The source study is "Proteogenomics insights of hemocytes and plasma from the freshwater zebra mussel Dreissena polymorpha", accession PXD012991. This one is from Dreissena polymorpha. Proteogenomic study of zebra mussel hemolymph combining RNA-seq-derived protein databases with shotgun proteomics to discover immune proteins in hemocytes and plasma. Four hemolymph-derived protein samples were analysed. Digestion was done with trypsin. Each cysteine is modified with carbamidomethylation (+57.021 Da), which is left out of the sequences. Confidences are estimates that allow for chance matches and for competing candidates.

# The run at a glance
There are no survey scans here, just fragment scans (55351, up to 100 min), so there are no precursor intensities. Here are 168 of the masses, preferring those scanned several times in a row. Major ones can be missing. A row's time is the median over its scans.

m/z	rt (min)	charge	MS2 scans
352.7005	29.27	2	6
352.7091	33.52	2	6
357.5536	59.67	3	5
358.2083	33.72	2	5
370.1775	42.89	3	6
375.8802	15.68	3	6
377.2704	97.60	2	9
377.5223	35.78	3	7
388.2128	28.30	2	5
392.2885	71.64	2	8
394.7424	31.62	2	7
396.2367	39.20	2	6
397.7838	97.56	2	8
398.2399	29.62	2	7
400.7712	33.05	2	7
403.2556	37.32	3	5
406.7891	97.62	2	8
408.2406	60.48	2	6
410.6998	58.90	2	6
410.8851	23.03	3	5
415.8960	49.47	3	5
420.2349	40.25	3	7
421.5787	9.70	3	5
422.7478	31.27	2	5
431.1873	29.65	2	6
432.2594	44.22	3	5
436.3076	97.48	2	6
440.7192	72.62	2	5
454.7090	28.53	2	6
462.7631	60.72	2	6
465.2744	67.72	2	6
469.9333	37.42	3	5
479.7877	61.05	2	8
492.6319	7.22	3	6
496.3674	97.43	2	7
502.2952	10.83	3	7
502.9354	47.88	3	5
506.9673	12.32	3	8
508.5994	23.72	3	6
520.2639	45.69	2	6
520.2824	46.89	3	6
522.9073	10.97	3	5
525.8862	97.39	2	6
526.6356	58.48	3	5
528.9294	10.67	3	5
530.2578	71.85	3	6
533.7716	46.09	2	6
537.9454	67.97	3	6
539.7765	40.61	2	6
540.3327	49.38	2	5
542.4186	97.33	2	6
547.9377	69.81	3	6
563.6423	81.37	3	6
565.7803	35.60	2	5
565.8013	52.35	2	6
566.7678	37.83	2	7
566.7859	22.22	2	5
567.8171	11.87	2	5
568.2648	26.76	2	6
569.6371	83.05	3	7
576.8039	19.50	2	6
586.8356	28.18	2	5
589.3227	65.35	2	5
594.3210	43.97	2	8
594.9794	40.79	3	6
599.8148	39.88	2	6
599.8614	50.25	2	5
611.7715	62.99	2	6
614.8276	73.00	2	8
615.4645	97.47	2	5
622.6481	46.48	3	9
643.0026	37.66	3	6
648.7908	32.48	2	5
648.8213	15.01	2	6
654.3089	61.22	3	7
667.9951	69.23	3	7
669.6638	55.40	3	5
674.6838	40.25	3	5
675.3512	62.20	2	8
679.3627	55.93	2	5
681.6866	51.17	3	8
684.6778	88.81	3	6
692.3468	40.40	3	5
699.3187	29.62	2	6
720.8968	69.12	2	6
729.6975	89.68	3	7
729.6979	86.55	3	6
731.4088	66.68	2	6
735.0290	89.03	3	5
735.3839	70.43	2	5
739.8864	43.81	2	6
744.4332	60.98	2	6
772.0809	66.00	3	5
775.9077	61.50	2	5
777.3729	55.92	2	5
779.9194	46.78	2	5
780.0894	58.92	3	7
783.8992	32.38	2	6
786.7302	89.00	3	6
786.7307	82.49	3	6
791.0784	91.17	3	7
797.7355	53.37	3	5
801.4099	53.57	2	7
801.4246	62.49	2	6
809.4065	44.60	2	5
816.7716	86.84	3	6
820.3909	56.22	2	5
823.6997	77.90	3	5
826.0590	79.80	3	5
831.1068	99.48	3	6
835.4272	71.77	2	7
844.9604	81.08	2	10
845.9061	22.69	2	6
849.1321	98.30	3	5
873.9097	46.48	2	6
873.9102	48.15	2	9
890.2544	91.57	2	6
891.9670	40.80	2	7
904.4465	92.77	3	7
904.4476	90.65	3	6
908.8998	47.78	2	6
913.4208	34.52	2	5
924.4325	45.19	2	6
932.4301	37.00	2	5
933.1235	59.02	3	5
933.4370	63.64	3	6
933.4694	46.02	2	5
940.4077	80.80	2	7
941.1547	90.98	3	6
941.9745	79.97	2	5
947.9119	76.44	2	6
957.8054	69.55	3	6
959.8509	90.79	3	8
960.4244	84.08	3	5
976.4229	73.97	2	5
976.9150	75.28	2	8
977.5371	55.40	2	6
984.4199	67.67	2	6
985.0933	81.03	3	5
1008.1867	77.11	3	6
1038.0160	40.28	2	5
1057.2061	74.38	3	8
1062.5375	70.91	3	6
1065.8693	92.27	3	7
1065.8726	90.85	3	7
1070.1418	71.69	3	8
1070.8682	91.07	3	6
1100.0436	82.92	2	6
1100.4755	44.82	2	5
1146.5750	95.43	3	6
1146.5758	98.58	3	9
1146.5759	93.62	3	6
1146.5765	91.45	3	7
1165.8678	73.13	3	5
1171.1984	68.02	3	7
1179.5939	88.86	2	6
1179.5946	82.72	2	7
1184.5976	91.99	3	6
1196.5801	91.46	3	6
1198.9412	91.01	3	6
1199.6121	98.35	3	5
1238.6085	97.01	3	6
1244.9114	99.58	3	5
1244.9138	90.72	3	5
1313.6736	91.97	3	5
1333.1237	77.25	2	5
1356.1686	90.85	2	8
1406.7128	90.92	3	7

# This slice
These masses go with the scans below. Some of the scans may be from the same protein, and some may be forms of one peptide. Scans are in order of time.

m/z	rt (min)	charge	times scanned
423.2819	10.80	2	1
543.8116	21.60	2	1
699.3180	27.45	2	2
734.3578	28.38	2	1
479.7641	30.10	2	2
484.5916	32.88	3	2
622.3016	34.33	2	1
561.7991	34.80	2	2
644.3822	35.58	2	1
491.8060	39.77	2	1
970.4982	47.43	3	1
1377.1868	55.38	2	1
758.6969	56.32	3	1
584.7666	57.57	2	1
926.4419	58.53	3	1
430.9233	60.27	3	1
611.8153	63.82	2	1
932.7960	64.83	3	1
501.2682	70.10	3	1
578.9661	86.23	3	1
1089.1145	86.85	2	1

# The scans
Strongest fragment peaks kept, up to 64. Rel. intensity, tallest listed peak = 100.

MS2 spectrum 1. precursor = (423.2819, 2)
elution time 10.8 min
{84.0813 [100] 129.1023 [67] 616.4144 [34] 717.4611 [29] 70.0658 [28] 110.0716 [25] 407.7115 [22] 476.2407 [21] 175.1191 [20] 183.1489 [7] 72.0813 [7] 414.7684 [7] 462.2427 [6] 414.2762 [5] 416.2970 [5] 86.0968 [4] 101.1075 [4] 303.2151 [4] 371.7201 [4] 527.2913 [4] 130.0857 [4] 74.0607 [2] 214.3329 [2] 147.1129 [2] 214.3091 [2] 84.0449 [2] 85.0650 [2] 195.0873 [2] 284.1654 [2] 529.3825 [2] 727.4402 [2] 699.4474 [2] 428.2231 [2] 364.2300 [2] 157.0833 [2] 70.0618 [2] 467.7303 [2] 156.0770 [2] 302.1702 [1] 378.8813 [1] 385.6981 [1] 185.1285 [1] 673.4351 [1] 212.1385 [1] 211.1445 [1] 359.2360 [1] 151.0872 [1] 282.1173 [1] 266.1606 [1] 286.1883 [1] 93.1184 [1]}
Likeliest peptide: KTSLLKR (good, 85%); KTSIIKR (speculative, 15%)
These differ only by I and L, which have the same mass.
From: Arp2/3 complex 34 kDa subunit (DPMN_062582, A0A9D4C9Z3)
Fragment assignments, assuming the first: 74.06 -> imm T, 84.08 -> imm K-NH3, 86.10 -> imm L/I, 101.11 -> a1, 175.12 -> y1, 212.14 -> b2-H2O, 286.19 -> y2-NH3, 302.17 -> int(TSL), 303.22 -> y2, 359.24 -> y6++, 414.28 -> precursor-H2O++, 414.77 -> precursor-NH3++, 416.30 -> y3, 529.38 -> y4, 616.41 -> y5, 699.45 -> y6-H2O, 717.46 -> y6

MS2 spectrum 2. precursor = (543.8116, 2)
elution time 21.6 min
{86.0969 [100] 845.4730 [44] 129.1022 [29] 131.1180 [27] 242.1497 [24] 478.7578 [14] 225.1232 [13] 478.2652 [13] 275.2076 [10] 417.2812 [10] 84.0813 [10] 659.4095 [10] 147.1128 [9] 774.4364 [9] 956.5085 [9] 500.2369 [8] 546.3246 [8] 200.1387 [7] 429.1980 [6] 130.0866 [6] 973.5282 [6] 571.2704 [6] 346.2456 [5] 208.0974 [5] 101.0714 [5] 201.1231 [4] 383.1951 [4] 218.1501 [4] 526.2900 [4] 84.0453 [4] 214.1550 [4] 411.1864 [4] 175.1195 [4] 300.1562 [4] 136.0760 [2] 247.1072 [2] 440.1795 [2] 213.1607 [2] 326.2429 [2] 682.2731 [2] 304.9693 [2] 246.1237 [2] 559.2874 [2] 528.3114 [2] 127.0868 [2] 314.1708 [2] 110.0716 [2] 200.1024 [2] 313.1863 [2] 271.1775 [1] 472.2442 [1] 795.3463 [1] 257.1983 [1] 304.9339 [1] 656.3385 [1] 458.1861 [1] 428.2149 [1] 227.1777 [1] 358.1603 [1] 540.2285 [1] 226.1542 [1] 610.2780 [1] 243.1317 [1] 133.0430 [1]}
Likeliest peptide: IQADIEAAKK (firm, 99%)
From: Arp2/3 complex 34 kDa subunit (DPMN_062582, A0A9D4C9Z3)
Fragment assignments: 84.05 -> imm E-H2O, 84.08 -> imm K-NH3, 86.10 -> imm L/I, 101.07 -> imm Q, 129.10 -> y1-H2O, 130.09 -> y1-NH3, 147.11 -> y1, 200.10 -> int(QA), 200.14 -> int(AK), 214.16 -> a2, 225.12 -> b2-NH3, 242.15 -> b2, 243.13 -> int(IE), 257.20 -> y2-H2O, 271.18 -> int(AAK), 275.21 -> y2, 300.16 -> int(ADI), 313.19 -> b3, 314.17 -> int(IEA), 346.25 -> y3, 358.16 -> int(DIE), 411.19 -> b4-NH3, 417.28 -> y4, 428.21 -> b4, 429.20 -> int(ADIE), 478.27 -> y9-H2O++, 478.76 -> y9-NH3++, 528.31 -> y5-H2O, 546.32 -> y5, 659.41 -> y6, 774.44 -> y7, 845.47 -> y8, 956.51 -> y9-NH3, 973.53 -> y9

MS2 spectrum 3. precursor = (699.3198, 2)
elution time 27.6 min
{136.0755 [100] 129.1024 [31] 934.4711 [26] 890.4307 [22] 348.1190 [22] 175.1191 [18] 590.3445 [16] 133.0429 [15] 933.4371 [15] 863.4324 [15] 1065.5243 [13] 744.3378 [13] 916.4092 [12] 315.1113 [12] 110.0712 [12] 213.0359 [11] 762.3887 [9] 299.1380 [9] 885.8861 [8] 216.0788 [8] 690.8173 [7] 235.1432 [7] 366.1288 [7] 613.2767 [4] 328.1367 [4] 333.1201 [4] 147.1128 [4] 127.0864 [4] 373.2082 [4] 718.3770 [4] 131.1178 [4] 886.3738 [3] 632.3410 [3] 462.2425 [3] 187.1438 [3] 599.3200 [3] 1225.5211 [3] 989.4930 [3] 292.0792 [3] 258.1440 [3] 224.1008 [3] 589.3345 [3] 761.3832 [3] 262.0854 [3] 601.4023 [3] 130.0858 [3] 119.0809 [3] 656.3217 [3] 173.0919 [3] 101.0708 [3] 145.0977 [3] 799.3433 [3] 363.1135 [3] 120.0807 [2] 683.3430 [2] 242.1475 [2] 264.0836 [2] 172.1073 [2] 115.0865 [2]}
Likeliest peptide: ATCMATGDKWTR (firm, 99%)
From: Glucose-6-phosphate 1-dehydrogenase (DPMN_018013, A0A9D4NGH1)
Fragment assignments: 133.04 -> imm C(cam), 145.10 -> a2, 173.09 -> b2, 175.12 -> y1, 315.11 -> b3-H2O, 333.12 -> b3, 363.11 -> int(CMA), 462.24 -> y3, 590.34 -> y4, 613.28 -> y10++, 690.82 -> precursor-NH3++, 762.39 -> y6, 863.43 -> y7, 934.47 -> y8, 1065.52 -> y9, 1225.52 -> y10

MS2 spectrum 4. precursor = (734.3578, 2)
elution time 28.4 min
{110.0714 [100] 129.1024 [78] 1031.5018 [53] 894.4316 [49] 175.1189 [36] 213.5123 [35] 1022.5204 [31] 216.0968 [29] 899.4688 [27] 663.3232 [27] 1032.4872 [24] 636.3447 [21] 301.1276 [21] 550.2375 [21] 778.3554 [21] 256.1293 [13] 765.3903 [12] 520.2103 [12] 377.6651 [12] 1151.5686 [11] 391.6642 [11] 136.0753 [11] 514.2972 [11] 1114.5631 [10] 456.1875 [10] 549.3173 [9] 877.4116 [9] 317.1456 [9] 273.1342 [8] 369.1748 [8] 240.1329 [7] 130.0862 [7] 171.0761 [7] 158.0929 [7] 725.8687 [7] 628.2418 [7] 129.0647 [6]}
Likeliest peptide: TNTEKEESGGFLR (firm, 99%)
From: Uncharacterized protein (DPMN_170684, A0A9D4IBR5)
Fragment assignments: 158.09 -> y1-NH3, 175.12 -> y1, 216.10 -> b2, 317.15 -> b3, 549.32 -> y5, 636.34 -> y6, 765.39 -> y7, 877.41 -> y8-NH3, 894.43 -> y8, 1022.52 -> y9, 1151.57 -> y10

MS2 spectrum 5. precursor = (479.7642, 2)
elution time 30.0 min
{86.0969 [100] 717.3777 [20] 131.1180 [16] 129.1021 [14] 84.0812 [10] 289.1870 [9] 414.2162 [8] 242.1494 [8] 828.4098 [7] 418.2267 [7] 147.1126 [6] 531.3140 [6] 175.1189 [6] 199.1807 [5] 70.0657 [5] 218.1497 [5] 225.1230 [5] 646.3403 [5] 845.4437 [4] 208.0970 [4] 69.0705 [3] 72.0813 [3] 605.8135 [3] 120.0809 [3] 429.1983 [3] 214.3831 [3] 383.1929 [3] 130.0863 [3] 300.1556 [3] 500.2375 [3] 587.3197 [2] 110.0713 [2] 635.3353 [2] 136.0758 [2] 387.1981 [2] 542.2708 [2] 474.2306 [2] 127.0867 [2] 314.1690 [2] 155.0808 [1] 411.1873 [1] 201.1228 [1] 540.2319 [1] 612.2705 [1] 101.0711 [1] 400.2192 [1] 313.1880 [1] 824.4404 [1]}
Relative to scan 2, the neutral mass is about 128.09 Da lighter. Shared peaks include that scan's b2, b3 and y1. Shifted by that mass: scan 2's y3 to 218.15 (y2 here), y4 to 289.19 (y3 here), y5 to 418.23 (y4 here), y6 to 531.31 (y5 here), y7 to 646.34 (y6 here).
Likeliest peptide: IQADIEAAK (firm, 99%)
From: Arp2/3 complex 34 kDa subunit (DPMN_062582, A0A9D4C9Z3)
Fragment assignments: 84.08 -> imm K-NH3, 86.10 -> imm L/I, 101.07 -> imm Q, 129.10 -> y1-H2O, 130.09 -> y1-NH3, 147.11 -> y1, 201.12 -> y2-NH3, 218.15 -> y2, 225.12 -> b2-NH3, 242.15 -> b2, 289.19 -> y3, 300.16 -> int(ADI), 313.19 -> b3, 314.17 -> int(IEA), 400.22 -> y4-H2O, 411.19 -> b4-NH3, 414.22 -> y8-H2O++, 418.23 -> y4, 429.20 -> int(ADIE), 531.31 -> y5, 646.34 -> y6, 717.38 -> y7, 828.41 -> y8-NH3, 845.44 -> y8

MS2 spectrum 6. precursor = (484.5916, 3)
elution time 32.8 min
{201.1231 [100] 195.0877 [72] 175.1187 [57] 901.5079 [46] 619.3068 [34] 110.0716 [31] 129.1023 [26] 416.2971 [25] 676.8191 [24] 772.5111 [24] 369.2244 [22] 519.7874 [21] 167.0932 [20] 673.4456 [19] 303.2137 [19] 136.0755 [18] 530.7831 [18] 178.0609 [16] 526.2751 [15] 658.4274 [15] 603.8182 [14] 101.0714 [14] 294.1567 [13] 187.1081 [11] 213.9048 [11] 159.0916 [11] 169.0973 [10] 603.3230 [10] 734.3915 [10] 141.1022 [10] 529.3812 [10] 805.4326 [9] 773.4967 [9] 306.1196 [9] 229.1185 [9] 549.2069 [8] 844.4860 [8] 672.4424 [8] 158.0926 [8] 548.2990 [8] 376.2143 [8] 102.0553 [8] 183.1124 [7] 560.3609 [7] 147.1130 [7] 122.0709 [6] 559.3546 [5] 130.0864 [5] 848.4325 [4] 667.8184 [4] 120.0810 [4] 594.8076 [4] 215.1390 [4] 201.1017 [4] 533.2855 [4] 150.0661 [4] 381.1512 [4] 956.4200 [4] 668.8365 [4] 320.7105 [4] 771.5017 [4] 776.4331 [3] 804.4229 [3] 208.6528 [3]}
Likeliest peptide: DLQGHGADELIKR (firm, 99%)
From: Arp2/3 complex 34 kDa subunit (DPMN_062582, A0A9D4C9Z3)
Fragment assignments: 101.07 -> imm Q, 102.06 -> imm E, 110.07 -> imm H, 158.09 -> y1-NH3, 167.09 -> int(GH-CO), 175.12 -> y1, 195.09 -> int(GH), 201.12 -> a2, 208.65 -> y3++, 229.12 -> b2, 303.21 -> y2, 320.71 -> y5-H2O++, 381.15 -> int(HGAD), 416.30 -> y3, 519.79 -> y9++, 529.38 -> y4, 548.30 -> y10++, 603.32 -> y11-H2O++, 603.82 -> y11-NH3++, 658.43 -> y5, 844.49 -> y7, 901.51 -> y8

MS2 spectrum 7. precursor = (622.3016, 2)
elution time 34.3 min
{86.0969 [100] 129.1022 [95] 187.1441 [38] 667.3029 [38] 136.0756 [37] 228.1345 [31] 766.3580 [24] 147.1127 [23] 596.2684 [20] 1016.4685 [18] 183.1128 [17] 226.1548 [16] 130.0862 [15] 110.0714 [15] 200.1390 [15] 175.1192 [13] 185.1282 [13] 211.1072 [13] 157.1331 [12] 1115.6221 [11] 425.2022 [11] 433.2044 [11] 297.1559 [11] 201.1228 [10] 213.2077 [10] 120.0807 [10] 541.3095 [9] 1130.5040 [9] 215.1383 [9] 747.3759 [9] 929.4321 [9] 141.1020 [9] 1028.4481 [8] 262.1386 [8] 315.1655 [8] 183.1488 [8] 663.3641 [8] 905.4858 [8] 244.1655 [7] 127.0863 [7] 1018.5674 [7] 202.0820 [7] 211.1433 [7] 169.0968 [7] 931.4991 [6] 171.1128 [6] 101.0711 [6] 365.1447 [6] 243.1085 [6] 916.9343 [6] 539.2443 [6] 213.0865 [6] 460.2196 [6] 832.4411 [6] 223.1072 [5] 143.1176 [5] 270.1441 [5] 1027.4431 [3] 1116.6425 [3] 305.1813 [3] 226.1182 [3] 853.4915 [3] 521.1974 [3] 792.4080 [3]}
Likeliest peptide: INSYVAGNYDK (firm, 99%)
From: Glucose-6-phosphate 1-dehydrogenase (DPMN_018013, A0A9D4NGH1)
Fragment assignments: 86.10 -> imm L/I, 129.10 -> y1-H2O, 130.09 -> y1-NH3, 136.08 -> imm Y, 143.12 -> int(VA-CO), 147.11 -> y1, 171.11 -> int(VA), 200.14 -> a2, 202.08 -> int(NS), 211.11 -> b2-NH3, 228.13 -> b2, 243.11 -> int(AGN), 262.14 -> y2, 297.16 -> b3-H2O, 315.17 -> b3, 365.14 -> int(NSY), 425.20 -> y3, 460.22 -> b4-H2O, 539.24 -> y4, 596.27 -> y5, 667.30 -> y6, 929.43 -> y8, 1016.47 -> y9, 1130.50 -> y10

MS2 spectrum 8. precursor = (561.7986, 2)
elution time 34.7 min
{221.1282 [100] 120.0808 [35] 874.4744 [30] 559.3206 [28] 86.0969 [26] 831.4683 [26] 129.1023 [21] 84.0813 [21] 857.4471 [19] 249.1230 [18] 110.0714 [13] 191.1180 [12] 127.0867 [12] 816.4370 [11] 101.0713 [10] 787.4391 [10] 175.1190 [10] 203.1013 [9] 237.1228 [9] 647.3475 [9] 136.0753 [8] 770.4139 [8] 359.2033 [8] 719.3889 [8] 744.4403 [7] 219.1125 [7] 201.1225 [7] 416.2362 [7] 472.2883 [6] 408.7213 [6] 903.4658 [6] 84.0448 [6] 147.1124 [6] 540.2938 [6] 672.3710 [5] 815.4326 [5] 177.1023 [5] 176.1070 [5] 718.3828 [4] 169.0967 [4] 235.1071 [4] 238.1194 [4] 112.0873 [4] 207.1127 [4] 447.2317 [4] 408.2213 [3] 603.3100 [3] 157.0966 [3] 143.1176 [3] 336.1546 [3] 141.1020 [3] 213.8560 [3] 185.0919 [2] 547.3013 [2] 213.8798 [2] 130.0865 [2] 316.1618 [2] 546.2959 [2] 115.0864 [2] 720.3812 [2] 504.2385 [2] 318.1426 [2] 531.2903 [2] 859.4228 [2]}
Likeliest peptide: TFSGK[Carbamyl]SIRPS (good, 90%)
From: Arp2/3 complex 34 kDa subunit (DPMN_062582, A0A9D4C9Z3)
Fragment assignments: 86.10 -> imm L/I, 112.09 -> imm R-NH3, 120.08 -> imm F, 185.09 -> y2-H2O, 201.12 -> int(SI), 203.10 -> y2, 207.11 -> int(FS-CO), 221.13 -> a2, 235.11 -> int(FS), 249.12 -> b2, 316.16 -> int(SGK[Carbamyl]), 318.14 -> b3-H2O, 336.15 -> b3, 359.20 -> y3, 472.29 -> y4, 559.32 -> y5, 770.41 -> y7-NH3, 787.44 -> y7, 857.45 -> y8-NH3, 874.47 -> y8, 903.47 -> b8-NH3

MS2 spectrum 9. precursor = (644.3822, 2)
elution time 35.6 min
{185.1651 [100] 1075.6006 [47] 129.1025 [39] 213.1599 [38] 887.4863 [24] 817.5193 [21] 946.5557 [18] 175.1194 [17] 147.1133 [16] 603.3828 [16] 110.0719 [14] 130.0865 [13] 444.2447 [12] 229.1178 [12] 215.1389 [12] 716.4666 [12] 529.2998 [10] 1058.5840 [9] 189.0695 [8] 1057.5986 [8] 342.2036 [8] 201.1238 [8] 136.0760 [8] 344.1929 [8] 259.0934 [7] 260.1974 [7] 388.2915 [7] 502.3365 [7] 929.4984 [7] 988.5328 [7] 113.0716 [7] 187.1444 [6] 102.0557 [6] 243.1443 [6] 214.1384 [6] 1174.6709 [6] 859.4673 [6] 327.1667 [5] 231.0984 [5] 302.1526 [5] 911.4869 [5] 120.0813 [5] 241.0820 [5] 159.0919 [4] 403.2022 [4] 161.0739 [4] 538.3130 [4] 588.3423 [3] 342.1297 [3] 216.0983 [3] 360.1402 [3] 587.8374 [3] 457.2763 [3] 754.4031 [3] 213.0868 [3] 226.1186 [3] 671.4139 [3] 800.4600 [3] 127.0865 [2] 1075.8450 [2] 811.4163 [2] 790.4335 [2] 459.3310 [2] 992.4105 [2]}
Likeliest peptide: IVEETLTNKIK (firm, 99%)
From: Arp2/3 complex 34 kDa subunit (DPMN_062582, A0A9D4C9Z3)
Fragment assignments: 102.06 -> imm E, 129.10 -> y1-H2O, 130.09 -> y1-NH3, 147.11 -> y1, 185.17 -> a2, 187.14 -> int(TL-CO), 201.12 -> int(VE-CO), 213.09 -> int(ET-H2O), 213.16 -> b2, 215.14 -> int(TL), 216.10 -> int(TN), 229.12 -> int(VE), 231.10 -> int(ET), 241.08 -> int(EE-H2O), 243.14 -> int(NK), 259.09 -> int(EE), 260.20 -> y2, 342.13 -> int(EET-H2O), 342.20 -> b3, 344.19 -> int(TNK), 360.14 -> int(EET), 388.29 -> y3, 457.28 -> int(LTNK), 502.34 -> y4, 529.30 -> y9-H2O++, 587.84 -> y10++, 588.34 -> y10++ iso1, 603.38 -> y5, 716.47 -> y6, 817.52 -> y7, 946.56 -> y8, 1057.60 -> y9-H2O, 1058.58 -> y9-NH3, 1075.60 -> y9, 1174.67 -> y10

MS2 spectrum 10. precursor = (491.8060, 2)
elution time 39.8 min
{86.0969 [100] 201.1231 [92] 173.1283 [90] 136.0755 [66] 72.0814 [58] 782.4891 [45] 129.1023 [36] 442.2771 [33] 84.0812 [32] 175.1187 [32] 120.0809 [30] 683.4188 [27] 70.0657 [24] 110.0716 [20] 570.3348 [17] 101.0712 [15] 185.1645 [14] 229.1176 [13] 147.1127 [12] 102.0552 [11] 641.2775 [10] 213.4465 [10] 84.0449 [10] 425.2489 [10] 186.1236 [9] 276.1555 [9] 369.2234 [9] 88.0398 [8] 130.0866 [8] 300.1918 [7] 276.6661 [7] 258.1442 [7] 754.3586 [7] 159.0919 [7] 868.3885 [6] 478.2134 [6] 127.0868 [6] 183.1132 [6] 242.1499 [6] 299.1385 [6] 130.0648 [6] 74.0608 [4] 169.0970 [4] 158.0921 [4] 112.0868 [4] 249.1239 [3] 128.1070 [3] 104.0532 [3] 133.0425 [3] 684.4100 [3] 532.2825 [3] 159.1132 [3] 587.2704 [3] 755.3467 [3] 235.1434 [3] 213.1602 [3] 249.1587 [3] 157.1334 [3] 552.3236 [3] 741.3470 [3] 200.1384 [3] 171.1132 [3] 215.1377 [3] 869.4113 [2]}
Likeliest peptide: TVVLQPAVR (good, 90%)
From: WAPL domain-containing protein (DPMN_024445, A0A9D4LMG9)
Fragment assignments: 70.07 -> imm P, 72.08 -> imm V, 74.06 -> a1, 84.04 -> imm Q-NH3, 86.10 -> imm L/I, 101.07 -> imm Q, 112.09 -> imm R-NH3, 158.09 -> y1-NH3, 169.10 -> int(PA), 171.11 -> int(AV), 173.13 -> a2, 175.12 -> y1, 183.11 -> b2-H2O, 185.16 -> int(VL-CO), 201.12 -> b2, 213.16 -> int(VL), 242.15 -> int(LQ), 300.19 -> b3, 425.25 -> y4-NH3, 442.28 -> y4, 570.33 -> y5, 683.42 -> y6, 782.49 -> y7

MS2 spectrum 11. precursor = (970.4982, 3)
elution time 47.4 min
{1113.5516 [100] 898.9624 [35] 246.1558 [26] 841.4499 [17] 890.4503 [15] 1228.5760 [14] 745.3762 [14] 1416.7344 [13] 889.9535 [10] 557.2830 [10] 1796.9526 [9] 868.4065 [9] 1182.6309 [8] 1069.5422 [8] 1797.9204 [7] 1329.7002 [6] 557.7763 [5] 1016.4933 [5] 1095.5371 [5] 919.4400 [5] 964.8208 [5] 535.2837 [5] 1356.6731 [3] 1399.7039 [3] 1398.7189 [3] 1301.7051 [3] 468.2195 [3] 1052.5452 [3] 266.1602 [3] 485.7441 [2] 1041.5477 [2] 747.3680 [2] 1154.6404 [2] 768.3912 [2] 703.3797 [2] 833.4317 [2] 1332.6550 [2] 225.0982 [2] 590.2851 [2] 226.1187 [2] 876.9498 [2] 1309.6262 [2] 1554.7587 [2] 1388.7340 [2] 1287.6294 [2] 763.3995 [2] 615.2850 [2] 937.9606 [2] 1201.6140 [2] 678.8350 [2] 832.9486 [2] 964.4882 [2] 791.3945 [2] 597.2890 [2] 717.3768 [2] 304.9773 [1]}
Likeliest peptide: RNFQQAPQVLFSHKDPPSELAGTDAR (firm, 99%)
From: Arp2/3 complex 34 kDa subunit (DPMN_062582, A0A9D4C9Z3)
Fragment assignments: 225.10 -> int(SH), 226.12 -> int(PQ), 246.16 -> y2, 266.16 -> int(HK), 468.22 -> int(SHKD), 485.74 -> b8++, 535.28 -> b9++, 557.28 -> y11++, 590.29 -> y6, 678.84 -> y13++, 703.38 -> y7, 717.38 -> a6, 745.38 -> b6, 747.37 -> y14++, 768.39 -> b13-H2O++, 832.95 -> b14-NH3++, 841.45 -> b14++, 889.95 -> b15-H2O++, 890.45 -> b15-NH3++, 898.96 -> b15++, 919.44 -> y9, 964.49 -> precursor-H2O+++, 964.82 -> precursor-NH3+++, 1016.49 -> y10, 1069.54 -> b9, 1095.54 -> y11-H2O, 1113.55 -> y11, 1154.64 -> a10, 1182.63 -> b10, 1228.58 -> y12, 1301.71 -> a11, 1329.70 -> b11, 1332.66 -> b24++, 1356.67 -> y13, 1388.73 -> a12, 1398.72 -> b12-H2O, 1399.70 -> b12-NH3, 1416.73 -> b12

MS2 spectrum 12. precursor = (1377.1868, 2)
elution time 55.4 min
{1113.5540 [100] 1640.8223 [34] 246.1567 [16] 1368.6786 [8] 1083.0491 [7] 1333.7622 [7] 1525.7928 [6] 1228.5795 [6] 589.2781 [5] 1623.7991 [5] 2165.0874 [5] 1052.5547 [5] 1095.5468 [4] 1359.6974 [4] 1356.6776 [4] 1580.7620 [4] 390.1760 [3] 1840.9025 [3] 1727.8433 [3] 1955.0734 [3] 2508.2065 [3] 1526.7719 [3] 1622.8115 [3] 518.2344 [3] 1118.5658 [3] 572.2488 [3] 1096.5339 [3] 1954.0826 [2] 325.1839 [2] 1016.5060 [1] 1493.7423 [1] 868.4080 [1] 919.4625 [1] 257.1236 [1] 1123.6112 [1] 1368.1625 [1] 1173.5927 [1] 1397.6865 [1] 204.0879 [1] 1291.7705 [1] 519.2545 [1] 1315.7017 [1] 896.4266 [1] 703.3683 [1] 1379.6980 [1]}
Compared with scan 11, the neutral mass is about 156.11 Da lighter. Recurring here: that scan's y2, y7, y10, y11, y12 and y13. Shifted by that mass: that scan's b11 to 1173.59 (b10 here).
Likeliest peptide: NFQQAPQVLFSHKDPPSELAGTDAR (firm, 99%)
From: Arp2/3 complex 34 kDa subunit (DPMN_062582, A0A9D4C9Z3)
Fragment assignments: 246.16 -> y2, 257.12 -> int(QQ), 325.18 -> int(PQV), 390.18 -> b3, 518.23 -> b4, 519.25 -> y5, 572.25 -> b5-NH3, 589.28 -> b5, 703.37 -> y7, 896.43 -> b8-NH3, 919.46 -> y9, 1016.51 -> y10, 1083.05 -> y20++, 1095.55 -> y11-H2O, 1096.53 -> y11-NH3, 1113.55 -> y11, 1118.57 -> y21++, 1173.59 -> b10, 1228.58 -> y12, 1356.68 -> y13, 1368.16 -> precursor-H2O++, 1368.68 -> precursor-NH3++, 1379.70 -> b12-H2O, 1397.69 -> b12, 1493.74 -> y14, 1525.79 -> b13, 1580.76 -> y15, 1622.81 -> b14-H2O, 1623.80 -> b14-NH3, 1640.82 -> b14, 1727.84 -> y16, 1840.90 -> y17, 2165.09 -> y20, 2508.21 -> b23

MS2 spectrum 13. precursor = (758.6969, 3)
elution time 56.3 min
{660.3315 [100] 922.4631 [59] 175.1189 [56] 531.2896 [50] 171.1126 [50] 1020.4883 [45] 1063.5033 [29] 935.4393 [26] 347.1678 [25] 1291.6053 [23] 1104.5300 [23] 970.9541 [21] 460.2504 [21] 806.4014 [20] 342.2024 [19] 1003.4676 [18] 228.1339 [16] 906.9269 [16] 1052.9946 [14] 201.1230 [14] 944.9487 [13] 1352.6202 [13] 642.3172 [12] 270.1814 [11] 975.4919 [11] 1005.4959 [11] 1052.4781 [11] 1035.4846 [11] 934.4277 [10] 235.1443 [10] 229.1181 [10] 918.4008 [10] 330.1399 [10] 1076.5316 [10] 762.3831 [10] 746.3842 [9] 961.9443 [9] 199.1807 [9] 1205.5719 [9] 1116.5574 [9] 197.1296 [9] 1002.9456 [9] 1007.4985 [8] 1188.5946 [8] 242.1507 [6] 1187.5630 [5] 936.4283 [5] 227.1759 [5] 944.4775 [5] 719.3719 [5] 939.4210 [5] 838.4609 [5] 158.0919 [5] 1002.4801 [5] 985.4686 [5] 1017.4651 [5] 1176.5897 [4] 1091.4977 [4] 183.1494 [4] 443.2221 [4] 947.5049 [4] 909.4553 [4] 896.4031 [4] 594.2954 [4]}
Likeliest peptide: AVVQYREEETM[Oxidation]YVEALGDR (firm, 99%)
From: Arp2/3 complex 34 kDa subunit (DPMN_062582, A0A9D4C9Z3)
Fragment assignments: 158.09 -> y1-NH3, 171.11 -> b2, 175.12 -> y1, 201.12 -> int(VE-CO), 228.13 -> int(VQ), 229.12 -> int(VE), 242.15 -> int(ALG), 270.18 -> b3, 330.14 -> y3-NH3, 347.17 -> y3, 443.22 -> y4-NH3, 460.25 -> y4, 531.29 -> y5, 594.30 -> b10-H2O++, 642.32 -> y6-H2O, 660.33 -> y6, 922.46 -> y8, 970.95 -> y16-CH4SO++, 975.49 -> b8, 1002.95 -> y16++, 1005.50 -> y9-CH4SO, 1020.49 -> y17-CH4SO++, 1052.48 -> y17++, 1076.53 -> a9, 1104.53 -> b9, 1187.56 -> b10-H2O, 1205.57 -> b10, 1352.62 -> b11

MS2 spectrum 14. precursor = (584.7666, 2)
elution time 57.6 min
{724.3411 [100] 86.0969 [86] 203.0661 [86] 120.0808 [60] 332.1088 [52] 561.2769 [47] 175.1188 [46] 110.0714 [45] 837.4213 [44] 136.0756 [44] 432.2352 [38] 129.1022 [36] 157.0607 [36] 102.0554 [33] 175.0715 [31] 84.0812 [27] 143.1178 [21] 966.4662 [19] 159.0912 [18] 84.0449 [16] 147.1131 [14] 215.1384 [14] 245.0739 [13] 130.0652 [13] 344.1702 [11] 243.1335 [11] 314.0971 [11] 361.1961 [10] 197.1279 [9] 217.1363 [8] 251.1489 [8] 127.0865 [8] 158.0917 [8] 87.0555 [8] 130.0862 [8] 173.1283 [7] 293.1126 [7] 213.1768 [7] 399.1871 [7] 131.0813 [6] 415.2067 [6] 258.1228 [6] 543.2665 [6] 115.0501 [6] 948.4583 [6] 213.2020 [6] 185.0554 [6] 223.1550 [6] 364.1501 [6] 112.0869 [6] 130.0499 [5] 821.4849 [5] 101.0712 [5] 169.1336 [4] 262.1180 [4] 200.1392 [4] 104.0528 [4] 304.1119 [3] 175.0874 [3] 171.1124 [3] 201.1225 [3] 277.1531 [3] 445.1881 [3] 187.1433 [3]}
Likeliest peptide: SDELYEAWR (firm, 99%)
From: Glucose-6-phosphate 1-dehydrogenase (DPMN_018013, A0A9D4NGH1)
Fragment assignments: 84.04 -> imm E-H2O, 86.10 -> imm L/I, 102.06 -> imm E, 112.09 -> imm R-NH3, 136.08 -> imm Y, 158.09 -> y1-NH3, 159.09 -> imm W, 175.07 -> a2, 175.12 -> y1, 185.06 -> b2-H2O, 203.07 -> b2, 215.14 -> int(EL-CO), 243.13 -> int(EL), 258.12 -> int(AW), 277.15 -> int(LY), 293.11 -> int(YE), 304.11 -> a3, 314.10 -> b3-H2O, 332.11 -> b3, 344.17 -> y2-NH3, 361.20 -> y2, 364.15 -> int(YEA), 415.21 -> y3-NH3, 432.24 -> y3, 445.19 -> b4, 543.27 -> y4-H2O, 561.28 -> y4, 724.34 -> y5, 837.42 -> y6, 948.46 -> y7-H2O, 966.47 -> y7

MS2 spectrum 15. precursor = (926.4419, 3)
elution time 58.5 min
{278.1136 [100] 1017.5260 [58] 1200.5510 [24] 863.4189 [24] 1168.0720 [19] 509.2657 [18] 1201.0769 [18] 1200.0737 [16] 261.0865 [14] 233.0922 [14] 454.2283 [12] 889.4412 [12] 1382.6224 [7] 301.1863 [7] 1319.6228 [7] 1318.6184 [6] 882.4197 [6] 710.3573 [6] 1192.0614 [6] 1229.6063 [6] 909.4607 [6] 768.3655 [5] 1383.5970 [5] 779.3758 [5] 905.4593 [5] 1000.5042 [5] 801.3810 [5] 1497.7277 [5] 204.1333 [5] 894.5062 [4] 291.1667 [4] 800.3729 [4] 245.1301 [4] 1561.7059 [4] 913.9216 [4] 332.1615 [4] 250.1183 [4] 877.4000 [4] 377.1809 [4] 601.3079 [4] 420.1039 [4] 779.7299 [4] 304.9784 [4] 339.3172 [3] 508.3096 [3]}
Likeliest peptide: YNVPTGFGIHQAM[Oxidation]NPDPYRGPWGGK with an M+2 precursor (good, 90%)
From: Uncharacterized protein (DPMN_170078, A0A9D4IDY6)
Fragment assignments: 204.13 -> y2, 250.12 -> a2, 261.09 -> b2-NH3, 278.11 -> b2, 377.18 -> b3, 509.27 -> y9++, 601.31 -> y6, 779.38 -> b7, 913.92 -> y16++, 1000.50 -> y9-NH3, 1017.53 -> y9, 1168.07 -> y22-CH4SO++, 1200.07 -> y22++, 1229.61 -> y11, 1497.73 -> y14-CH4SO, 1561.71 -> y14

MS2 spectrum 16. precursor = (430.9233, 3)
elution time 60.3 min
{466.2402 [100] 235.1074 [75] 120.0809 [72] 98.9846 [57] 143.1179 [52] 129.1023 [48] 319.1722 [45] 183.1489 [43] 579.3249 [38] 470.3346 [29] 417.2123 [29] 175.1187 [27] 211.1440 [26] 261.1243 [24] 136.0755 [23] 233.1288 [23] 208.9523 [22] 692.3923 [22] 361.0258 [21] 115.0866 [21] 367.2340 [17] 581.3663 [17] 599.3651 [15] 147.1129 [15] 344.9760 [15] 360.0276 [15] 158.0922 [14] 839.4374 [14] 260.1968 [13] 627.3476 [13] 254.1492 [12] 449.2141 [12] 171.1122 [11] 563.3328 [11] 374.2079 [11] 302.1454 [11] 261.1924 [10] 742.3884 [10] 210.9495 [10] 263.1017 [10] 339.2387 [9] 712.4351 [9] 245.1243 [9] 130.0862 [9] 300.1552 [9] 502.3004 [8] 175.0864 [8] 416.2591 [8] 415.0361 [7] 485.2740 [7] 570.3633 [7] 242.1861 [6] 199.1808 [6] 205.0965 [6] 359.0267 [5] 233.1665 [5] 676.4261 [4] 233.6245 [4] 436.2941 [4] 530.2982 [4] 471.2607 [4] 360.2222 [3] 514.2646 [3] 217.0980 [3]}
Likeliest peptide: IKPIPYIFGSR (firm, 99%)
From: Glucose-6-phosphate 1-dehydrogenase (DPMN_018013, A0A9D4NGH1)
Fragment assignments: 120.08 -> imm F, 136.08 -> imm Y, 158.09 -> y1-NH3, 175.12 -> y1, 233.62 -> y4++, 242.19 -> b2, 245.12 -> y2-NH3, 302.15 -> y3-NH3, 319.17 -> y3, 339.24 -> b3, 374.21 -> int(IPY), 436.29 -> int(KPIP), 449.21 -> y4-NH3, 466.24 -> y4, 471.26 -> int(PIPY), 579.32 -> y5, 712.44 -> b6, 742.39 -> y6, 839.44 -> y7

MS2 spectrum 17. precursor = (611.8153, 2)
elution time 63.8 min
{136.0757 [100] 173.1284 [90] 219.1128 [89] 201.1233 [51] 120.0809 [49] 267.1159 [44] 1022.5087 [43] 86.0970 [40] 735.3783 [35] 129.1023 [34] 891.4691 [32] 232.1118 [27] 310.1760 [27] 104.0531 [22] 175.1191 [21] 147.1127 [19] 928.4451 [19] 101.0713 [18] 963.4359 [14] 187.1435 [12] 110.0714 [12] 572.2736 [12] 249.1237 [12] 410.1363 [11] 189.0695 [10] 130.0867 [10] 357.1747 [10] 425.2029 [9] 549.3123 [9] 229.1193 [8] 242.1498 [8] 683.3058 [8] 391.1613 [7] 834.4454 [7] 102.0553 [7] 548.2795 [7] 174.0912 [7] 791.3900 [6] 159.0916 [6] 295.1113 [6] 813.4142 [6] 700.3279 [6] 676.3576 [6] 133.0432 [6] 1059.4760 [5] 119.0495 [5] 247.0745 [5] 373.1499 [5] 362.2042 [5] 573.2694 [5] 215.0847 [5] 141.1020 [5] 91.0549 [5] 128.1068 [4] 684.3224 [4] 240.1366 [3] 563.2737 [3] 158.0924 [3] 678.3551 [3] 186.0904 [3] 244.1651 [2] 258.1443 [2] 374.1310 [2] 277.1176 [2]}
Likeliest peptide: TVMGVGENFLR (firm, 99%)
From: Uncharacterized protein (DPMN_170684, A0A9D4IBR5)
Fragment assignments: 86.10 -> imm L/I, 102.06 -> imm E, 104.05 -> imm M, 120.08 -> imm F, 158.09 -> y1-NH3, 173.13 -> a2, 175.12 -> y1, 201.12 -> b2, 373.15 -> int(ENF-H2O), 391.16 -> int(ENF), 549.31 -> y4, 678.36 -> y5, 735.38 -> y6, 834.45 -> y7, 891.47 -> y8, 1022.51 -> y9

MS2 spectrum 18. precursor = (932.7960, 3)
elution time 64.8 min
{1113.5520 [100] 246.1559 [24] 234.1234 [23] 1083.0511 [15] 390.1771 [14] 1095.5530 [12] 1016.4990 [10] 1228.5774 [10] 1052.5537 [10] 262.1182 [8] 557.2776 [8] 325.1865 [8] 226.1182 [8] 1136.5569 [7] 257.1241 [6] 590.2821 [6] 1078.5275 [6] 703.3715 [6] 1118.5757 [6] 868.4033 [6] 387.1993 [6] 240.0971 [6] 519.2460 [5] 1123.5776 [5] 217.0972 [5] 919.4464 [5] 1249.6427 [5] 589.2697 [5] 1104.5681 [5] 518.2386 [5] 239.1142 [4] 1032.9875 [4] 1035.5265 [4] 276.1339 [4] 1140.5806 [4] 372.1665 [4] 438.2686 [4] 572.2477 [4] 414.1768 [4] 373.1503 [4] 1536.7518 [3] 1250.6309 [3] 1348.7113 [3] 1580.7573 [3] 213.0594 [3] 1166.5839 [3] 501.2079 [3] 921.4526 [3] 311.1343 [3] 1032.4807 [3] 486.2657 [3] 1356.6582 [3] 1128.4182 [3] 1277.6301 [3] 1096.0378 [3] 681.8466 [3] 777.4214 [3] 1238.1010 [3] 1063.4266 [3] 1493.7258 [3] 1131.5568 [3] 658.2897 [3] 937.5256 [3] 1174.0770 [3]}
Likeliest peptide: no confident match

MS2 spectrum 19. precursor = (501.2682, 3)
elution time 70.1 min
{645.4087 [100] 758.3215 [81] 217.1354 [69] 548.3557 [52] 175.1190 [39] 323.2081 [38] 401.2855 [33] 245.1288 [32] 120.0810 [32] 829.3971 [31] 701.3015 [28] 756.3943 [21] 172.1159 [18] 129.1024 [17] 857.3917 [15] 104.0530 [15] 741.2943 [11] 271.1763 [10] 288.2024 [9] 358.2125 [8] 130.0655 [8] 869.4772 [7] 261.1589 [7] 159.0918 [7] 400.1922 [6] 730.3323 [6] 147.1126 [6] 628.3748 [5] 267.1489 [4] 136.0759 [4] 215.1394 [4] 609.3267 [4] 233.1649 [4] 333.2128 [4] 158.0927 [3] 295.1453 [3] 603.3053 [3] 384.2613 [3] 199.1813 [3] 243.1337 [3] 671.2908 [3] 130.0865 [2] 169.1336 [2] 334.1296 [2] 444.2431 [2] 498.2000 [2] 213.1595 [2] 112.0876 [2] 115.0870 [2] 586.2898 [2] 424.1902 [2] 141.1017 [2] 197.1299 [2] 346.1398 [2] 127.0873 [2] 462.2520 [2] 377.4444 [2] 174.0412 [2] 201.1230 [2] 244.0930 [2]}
Likeliest peptide: NERWDGVPFILR (firm, 99%)
From: Glucose-6-phosphate 1-dehydrogenase (DPMN_018013, A0A9D4NGH1)
Fragment assignments: 112.09 -> imm R-NH3, 120.08 -> imm F, 158.09 -> y1-NH3, 159.09 -> imm W, 169.13 -> int(VP-CO), 175.12 -> y1, 197.13 -> int(VP), 217.14 -> int(PF-CO), 233.16 -> int(FI-CO), 244.09 -> b2, 245.13 -> int(PF), 261.16 -> int(FI), 271.18 -> y2-NH3, 288.20 -> y2, 323.21 -> y5++, 358.21 -> int(PFI), 384.26 -> y3-NH3, 400.19 -> b3, 401.29 -> y3, 548.36 -> y4, 645.41 -> y5, 701.30 -> b5, 730.33 -> a6, 741.29 -> b6-NH3, 758.32 -> b6, 829.40 -> a7, 857.39 -> b7

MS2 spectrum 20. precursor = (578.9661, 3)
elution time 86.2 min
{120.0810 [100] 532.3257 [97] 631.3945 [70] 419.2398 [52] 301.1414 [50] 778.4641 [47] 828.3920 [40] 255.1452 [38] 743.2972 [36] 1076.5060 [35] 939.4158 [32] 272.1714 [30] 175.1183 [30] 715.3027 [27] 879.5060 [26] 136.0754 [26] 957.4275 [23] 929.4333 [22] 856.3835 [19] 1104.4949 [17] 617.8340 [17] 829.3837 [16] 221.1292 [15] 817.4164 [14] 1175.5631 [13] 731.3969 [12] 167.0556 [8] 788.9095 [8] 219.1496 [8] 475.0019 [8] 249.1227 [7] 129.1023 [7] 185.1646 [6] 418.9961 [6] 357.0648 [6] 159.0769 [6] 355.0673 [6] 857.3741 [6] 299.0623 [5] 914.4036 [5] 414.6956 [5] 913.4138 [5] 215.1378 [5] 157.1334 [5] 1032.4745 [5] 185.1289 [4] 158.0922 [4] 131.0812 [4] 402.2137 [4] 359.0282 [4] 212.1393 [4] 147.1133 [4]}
Likeliest peptide: no peptide assigned

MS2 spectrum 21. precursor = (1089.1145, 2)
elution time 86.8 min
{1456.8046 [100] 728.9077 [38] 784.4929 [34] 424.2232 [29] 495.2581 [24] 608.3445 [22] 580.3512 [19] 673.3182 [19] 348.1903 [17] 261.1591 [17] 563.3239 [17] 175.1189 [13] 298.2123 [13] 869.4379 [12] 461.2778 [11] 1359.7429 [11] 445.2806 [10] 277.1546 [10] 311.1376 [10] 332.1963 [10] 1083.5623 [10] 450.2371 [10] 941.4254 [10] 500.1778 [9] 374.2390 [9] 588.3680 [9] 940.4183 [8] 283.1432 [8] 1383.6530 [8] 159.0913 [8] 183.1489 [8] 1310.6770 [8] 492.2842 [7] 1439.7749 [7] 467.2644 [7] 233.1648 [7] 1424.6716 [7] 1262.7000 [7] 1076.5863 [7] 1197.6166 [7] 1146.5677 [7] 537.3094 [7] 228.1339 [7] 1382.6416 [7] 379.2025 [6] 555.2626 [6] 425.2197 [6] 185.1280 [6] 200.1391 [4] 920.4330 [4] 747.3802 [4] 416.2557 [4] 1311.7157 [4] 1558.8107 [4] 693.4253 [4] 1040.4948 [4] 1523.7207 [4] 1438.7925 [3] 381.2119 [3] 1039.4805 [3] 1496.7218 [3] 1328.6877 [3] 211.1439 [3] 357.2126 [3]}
Likeliest peptide: LFYLALPPSVYEPVTLNIK (firm, 99%)
From: Glucose-6-phosphate 1-dehydrogenase (DPMN_018013, A0A9D4NGH1)
Fragment assignments: 183.15 -> int(LP-CO), 185.13 -> int(LA), 200.14 -> int(LN-CO), 211.14 -> int(LP), 228.13 -> int(LN), 233.16 -> a2, 261.16 -> b2, 277.15 -> int(YL), 283.14 -> int(FY-CO), 298.21 -> int(LAL), 311.14 -> int(FY), 348.19 -> int(YLA), 357.21 -> y3-NH3, 374.24 -> y3, 381.21 -> int(PPSV), 424.22 -> b3, 461.28 -> int(YLAL), 495.26 -> int(FYLA), 537.31 -> b4, 580.35 -> a5, 588.37 -> y5, 608.34 -> b5, 673.32 -> int(PPSVYE), 728.91 -> y13++, 784.49 -> y7, 1076.59 -> y9, 1262.70 -> y11, 1359.74 -> y12, 1438.79 -> y13-H2O, 1439.77 -> y13-NH3, 1456.80 -> y13

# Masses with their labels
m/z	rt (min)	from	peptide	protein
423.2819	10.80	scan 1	KTSLLKR	Arp2/3 complex 34 kDa subunit (A0A9D4C9Z3)
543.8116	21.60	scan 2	IQADIEAAKK	Arp2/3 complex 34 kDa subunit (A0A9D4C9Z3)
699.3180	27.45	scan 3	ATCMATGDKWTR	Glucose-6-phosphate 1-dehydrogenase (A0A9D4NGH1)
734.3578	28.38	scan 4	TNTEKEESGGFLR	Uncharacterized protein (A0A9D4IBR5)
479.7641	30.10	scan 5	IQADIEAAK	Arp2/3 complex 34 kDa subunit (A0A9D4C9Z3)
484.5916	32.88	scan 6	DLQGHGADELIKR	Arp2/3 complex 34 kDa subunit (A0A9D4C9Z3)
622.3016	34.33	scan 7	INSYVAGNYDK	Glucose-6-phosphate 1-dehydrogenase (A0A9D4NGH1)
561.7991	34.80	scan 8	TFSGK[Carbamyl]SIRPS	Arp2/3 complex 34 kDa subunit (A0A9D4C9Z3)
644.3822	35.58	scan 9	IVEETLTNKIK	Arp2/3 complex 34 kDa subunit (A0A9D4C9Z3)
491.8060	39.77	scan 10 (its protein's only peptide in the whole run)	TVVLQPAVR	WAPL domain-containing protein (A0A9D4LMG9) (rests on one peptide)
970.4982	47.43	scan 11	RNFQQAPQVLFSHKDPPSELAGTDAR	Arp2/3 complex 34 kDa subunit (A0A9D4C9Z3)
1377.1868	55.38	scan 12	NFQQAPQVLFSHKDPPSELAGTDAR	Arp2/3 complex 34 kDa subunit (A0A9D4C9Z3)
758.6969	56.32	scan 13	AVVQYREEETM[Oxidation]YVEALGDR	Arp2/3 complex 34 kDa subunit (A0A9D4C9Z3)
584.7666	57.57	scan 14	SDELYEAWR	Glucose-6-phosphate 1-dehydrogenase (A0A9D4NGH1)
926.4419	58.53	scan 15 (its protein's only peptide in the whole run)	YNVPTGFGIHQAM[Oxidation]NPDPYRGPWGGK with an M+2 precursor	Uncharacterized protein (A0A9D4IDY6) (rests on one peptide)
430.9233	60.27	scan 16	IKPIPYIFGSR	Glucose-6-phosphate 1-dehydrogenase (A0A9D4NGH1)
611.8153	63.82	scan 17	TVMGVGENFLR	Uncharacterized protein (A0A9D4IBR5)
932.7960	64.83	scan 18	unassigned	-
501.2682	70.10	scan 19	NERWDGVPFILR	Glucose-6-phosphate 1-dehydrogenase (A0A9D4NGH1)
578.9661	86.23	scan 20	unassigned	-
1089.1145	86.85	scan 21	LFYLALPPSVYEPVTLNIK	Glucose-6-phosphate 1-dehydrogenase (A0A9D4NGH1)

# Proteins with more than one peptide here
- Scans 1, 2, 5, 6, 8, 9, 11, 12 and 13: 9 peptides of Arp2/3 complex 34 kDa subunit (DPMN_062582, A0A9D4C9Z3). These scans cover residues 10-20, 66-78, 112-118, 131-140, 151-169, 199-224 and 299-308 of its 308 residues.
- Scans 3, 7, 14, 16, 19 and 21: 6 peptides of Glucose-6-phosphate 1-dehydrogenase (DPMN_018013, A0A9D4NGH1). These scans cover residues 115-125, 145-175, 355-366, 465-473 and 487-497 of its 525 residues.
- Scans 4 and 17: 2 peptides of Uncharacterized protein (DPMN_170684, A0A9D4IBR5). These scans cover residues 36-48 and 75-85 of its 183 residues.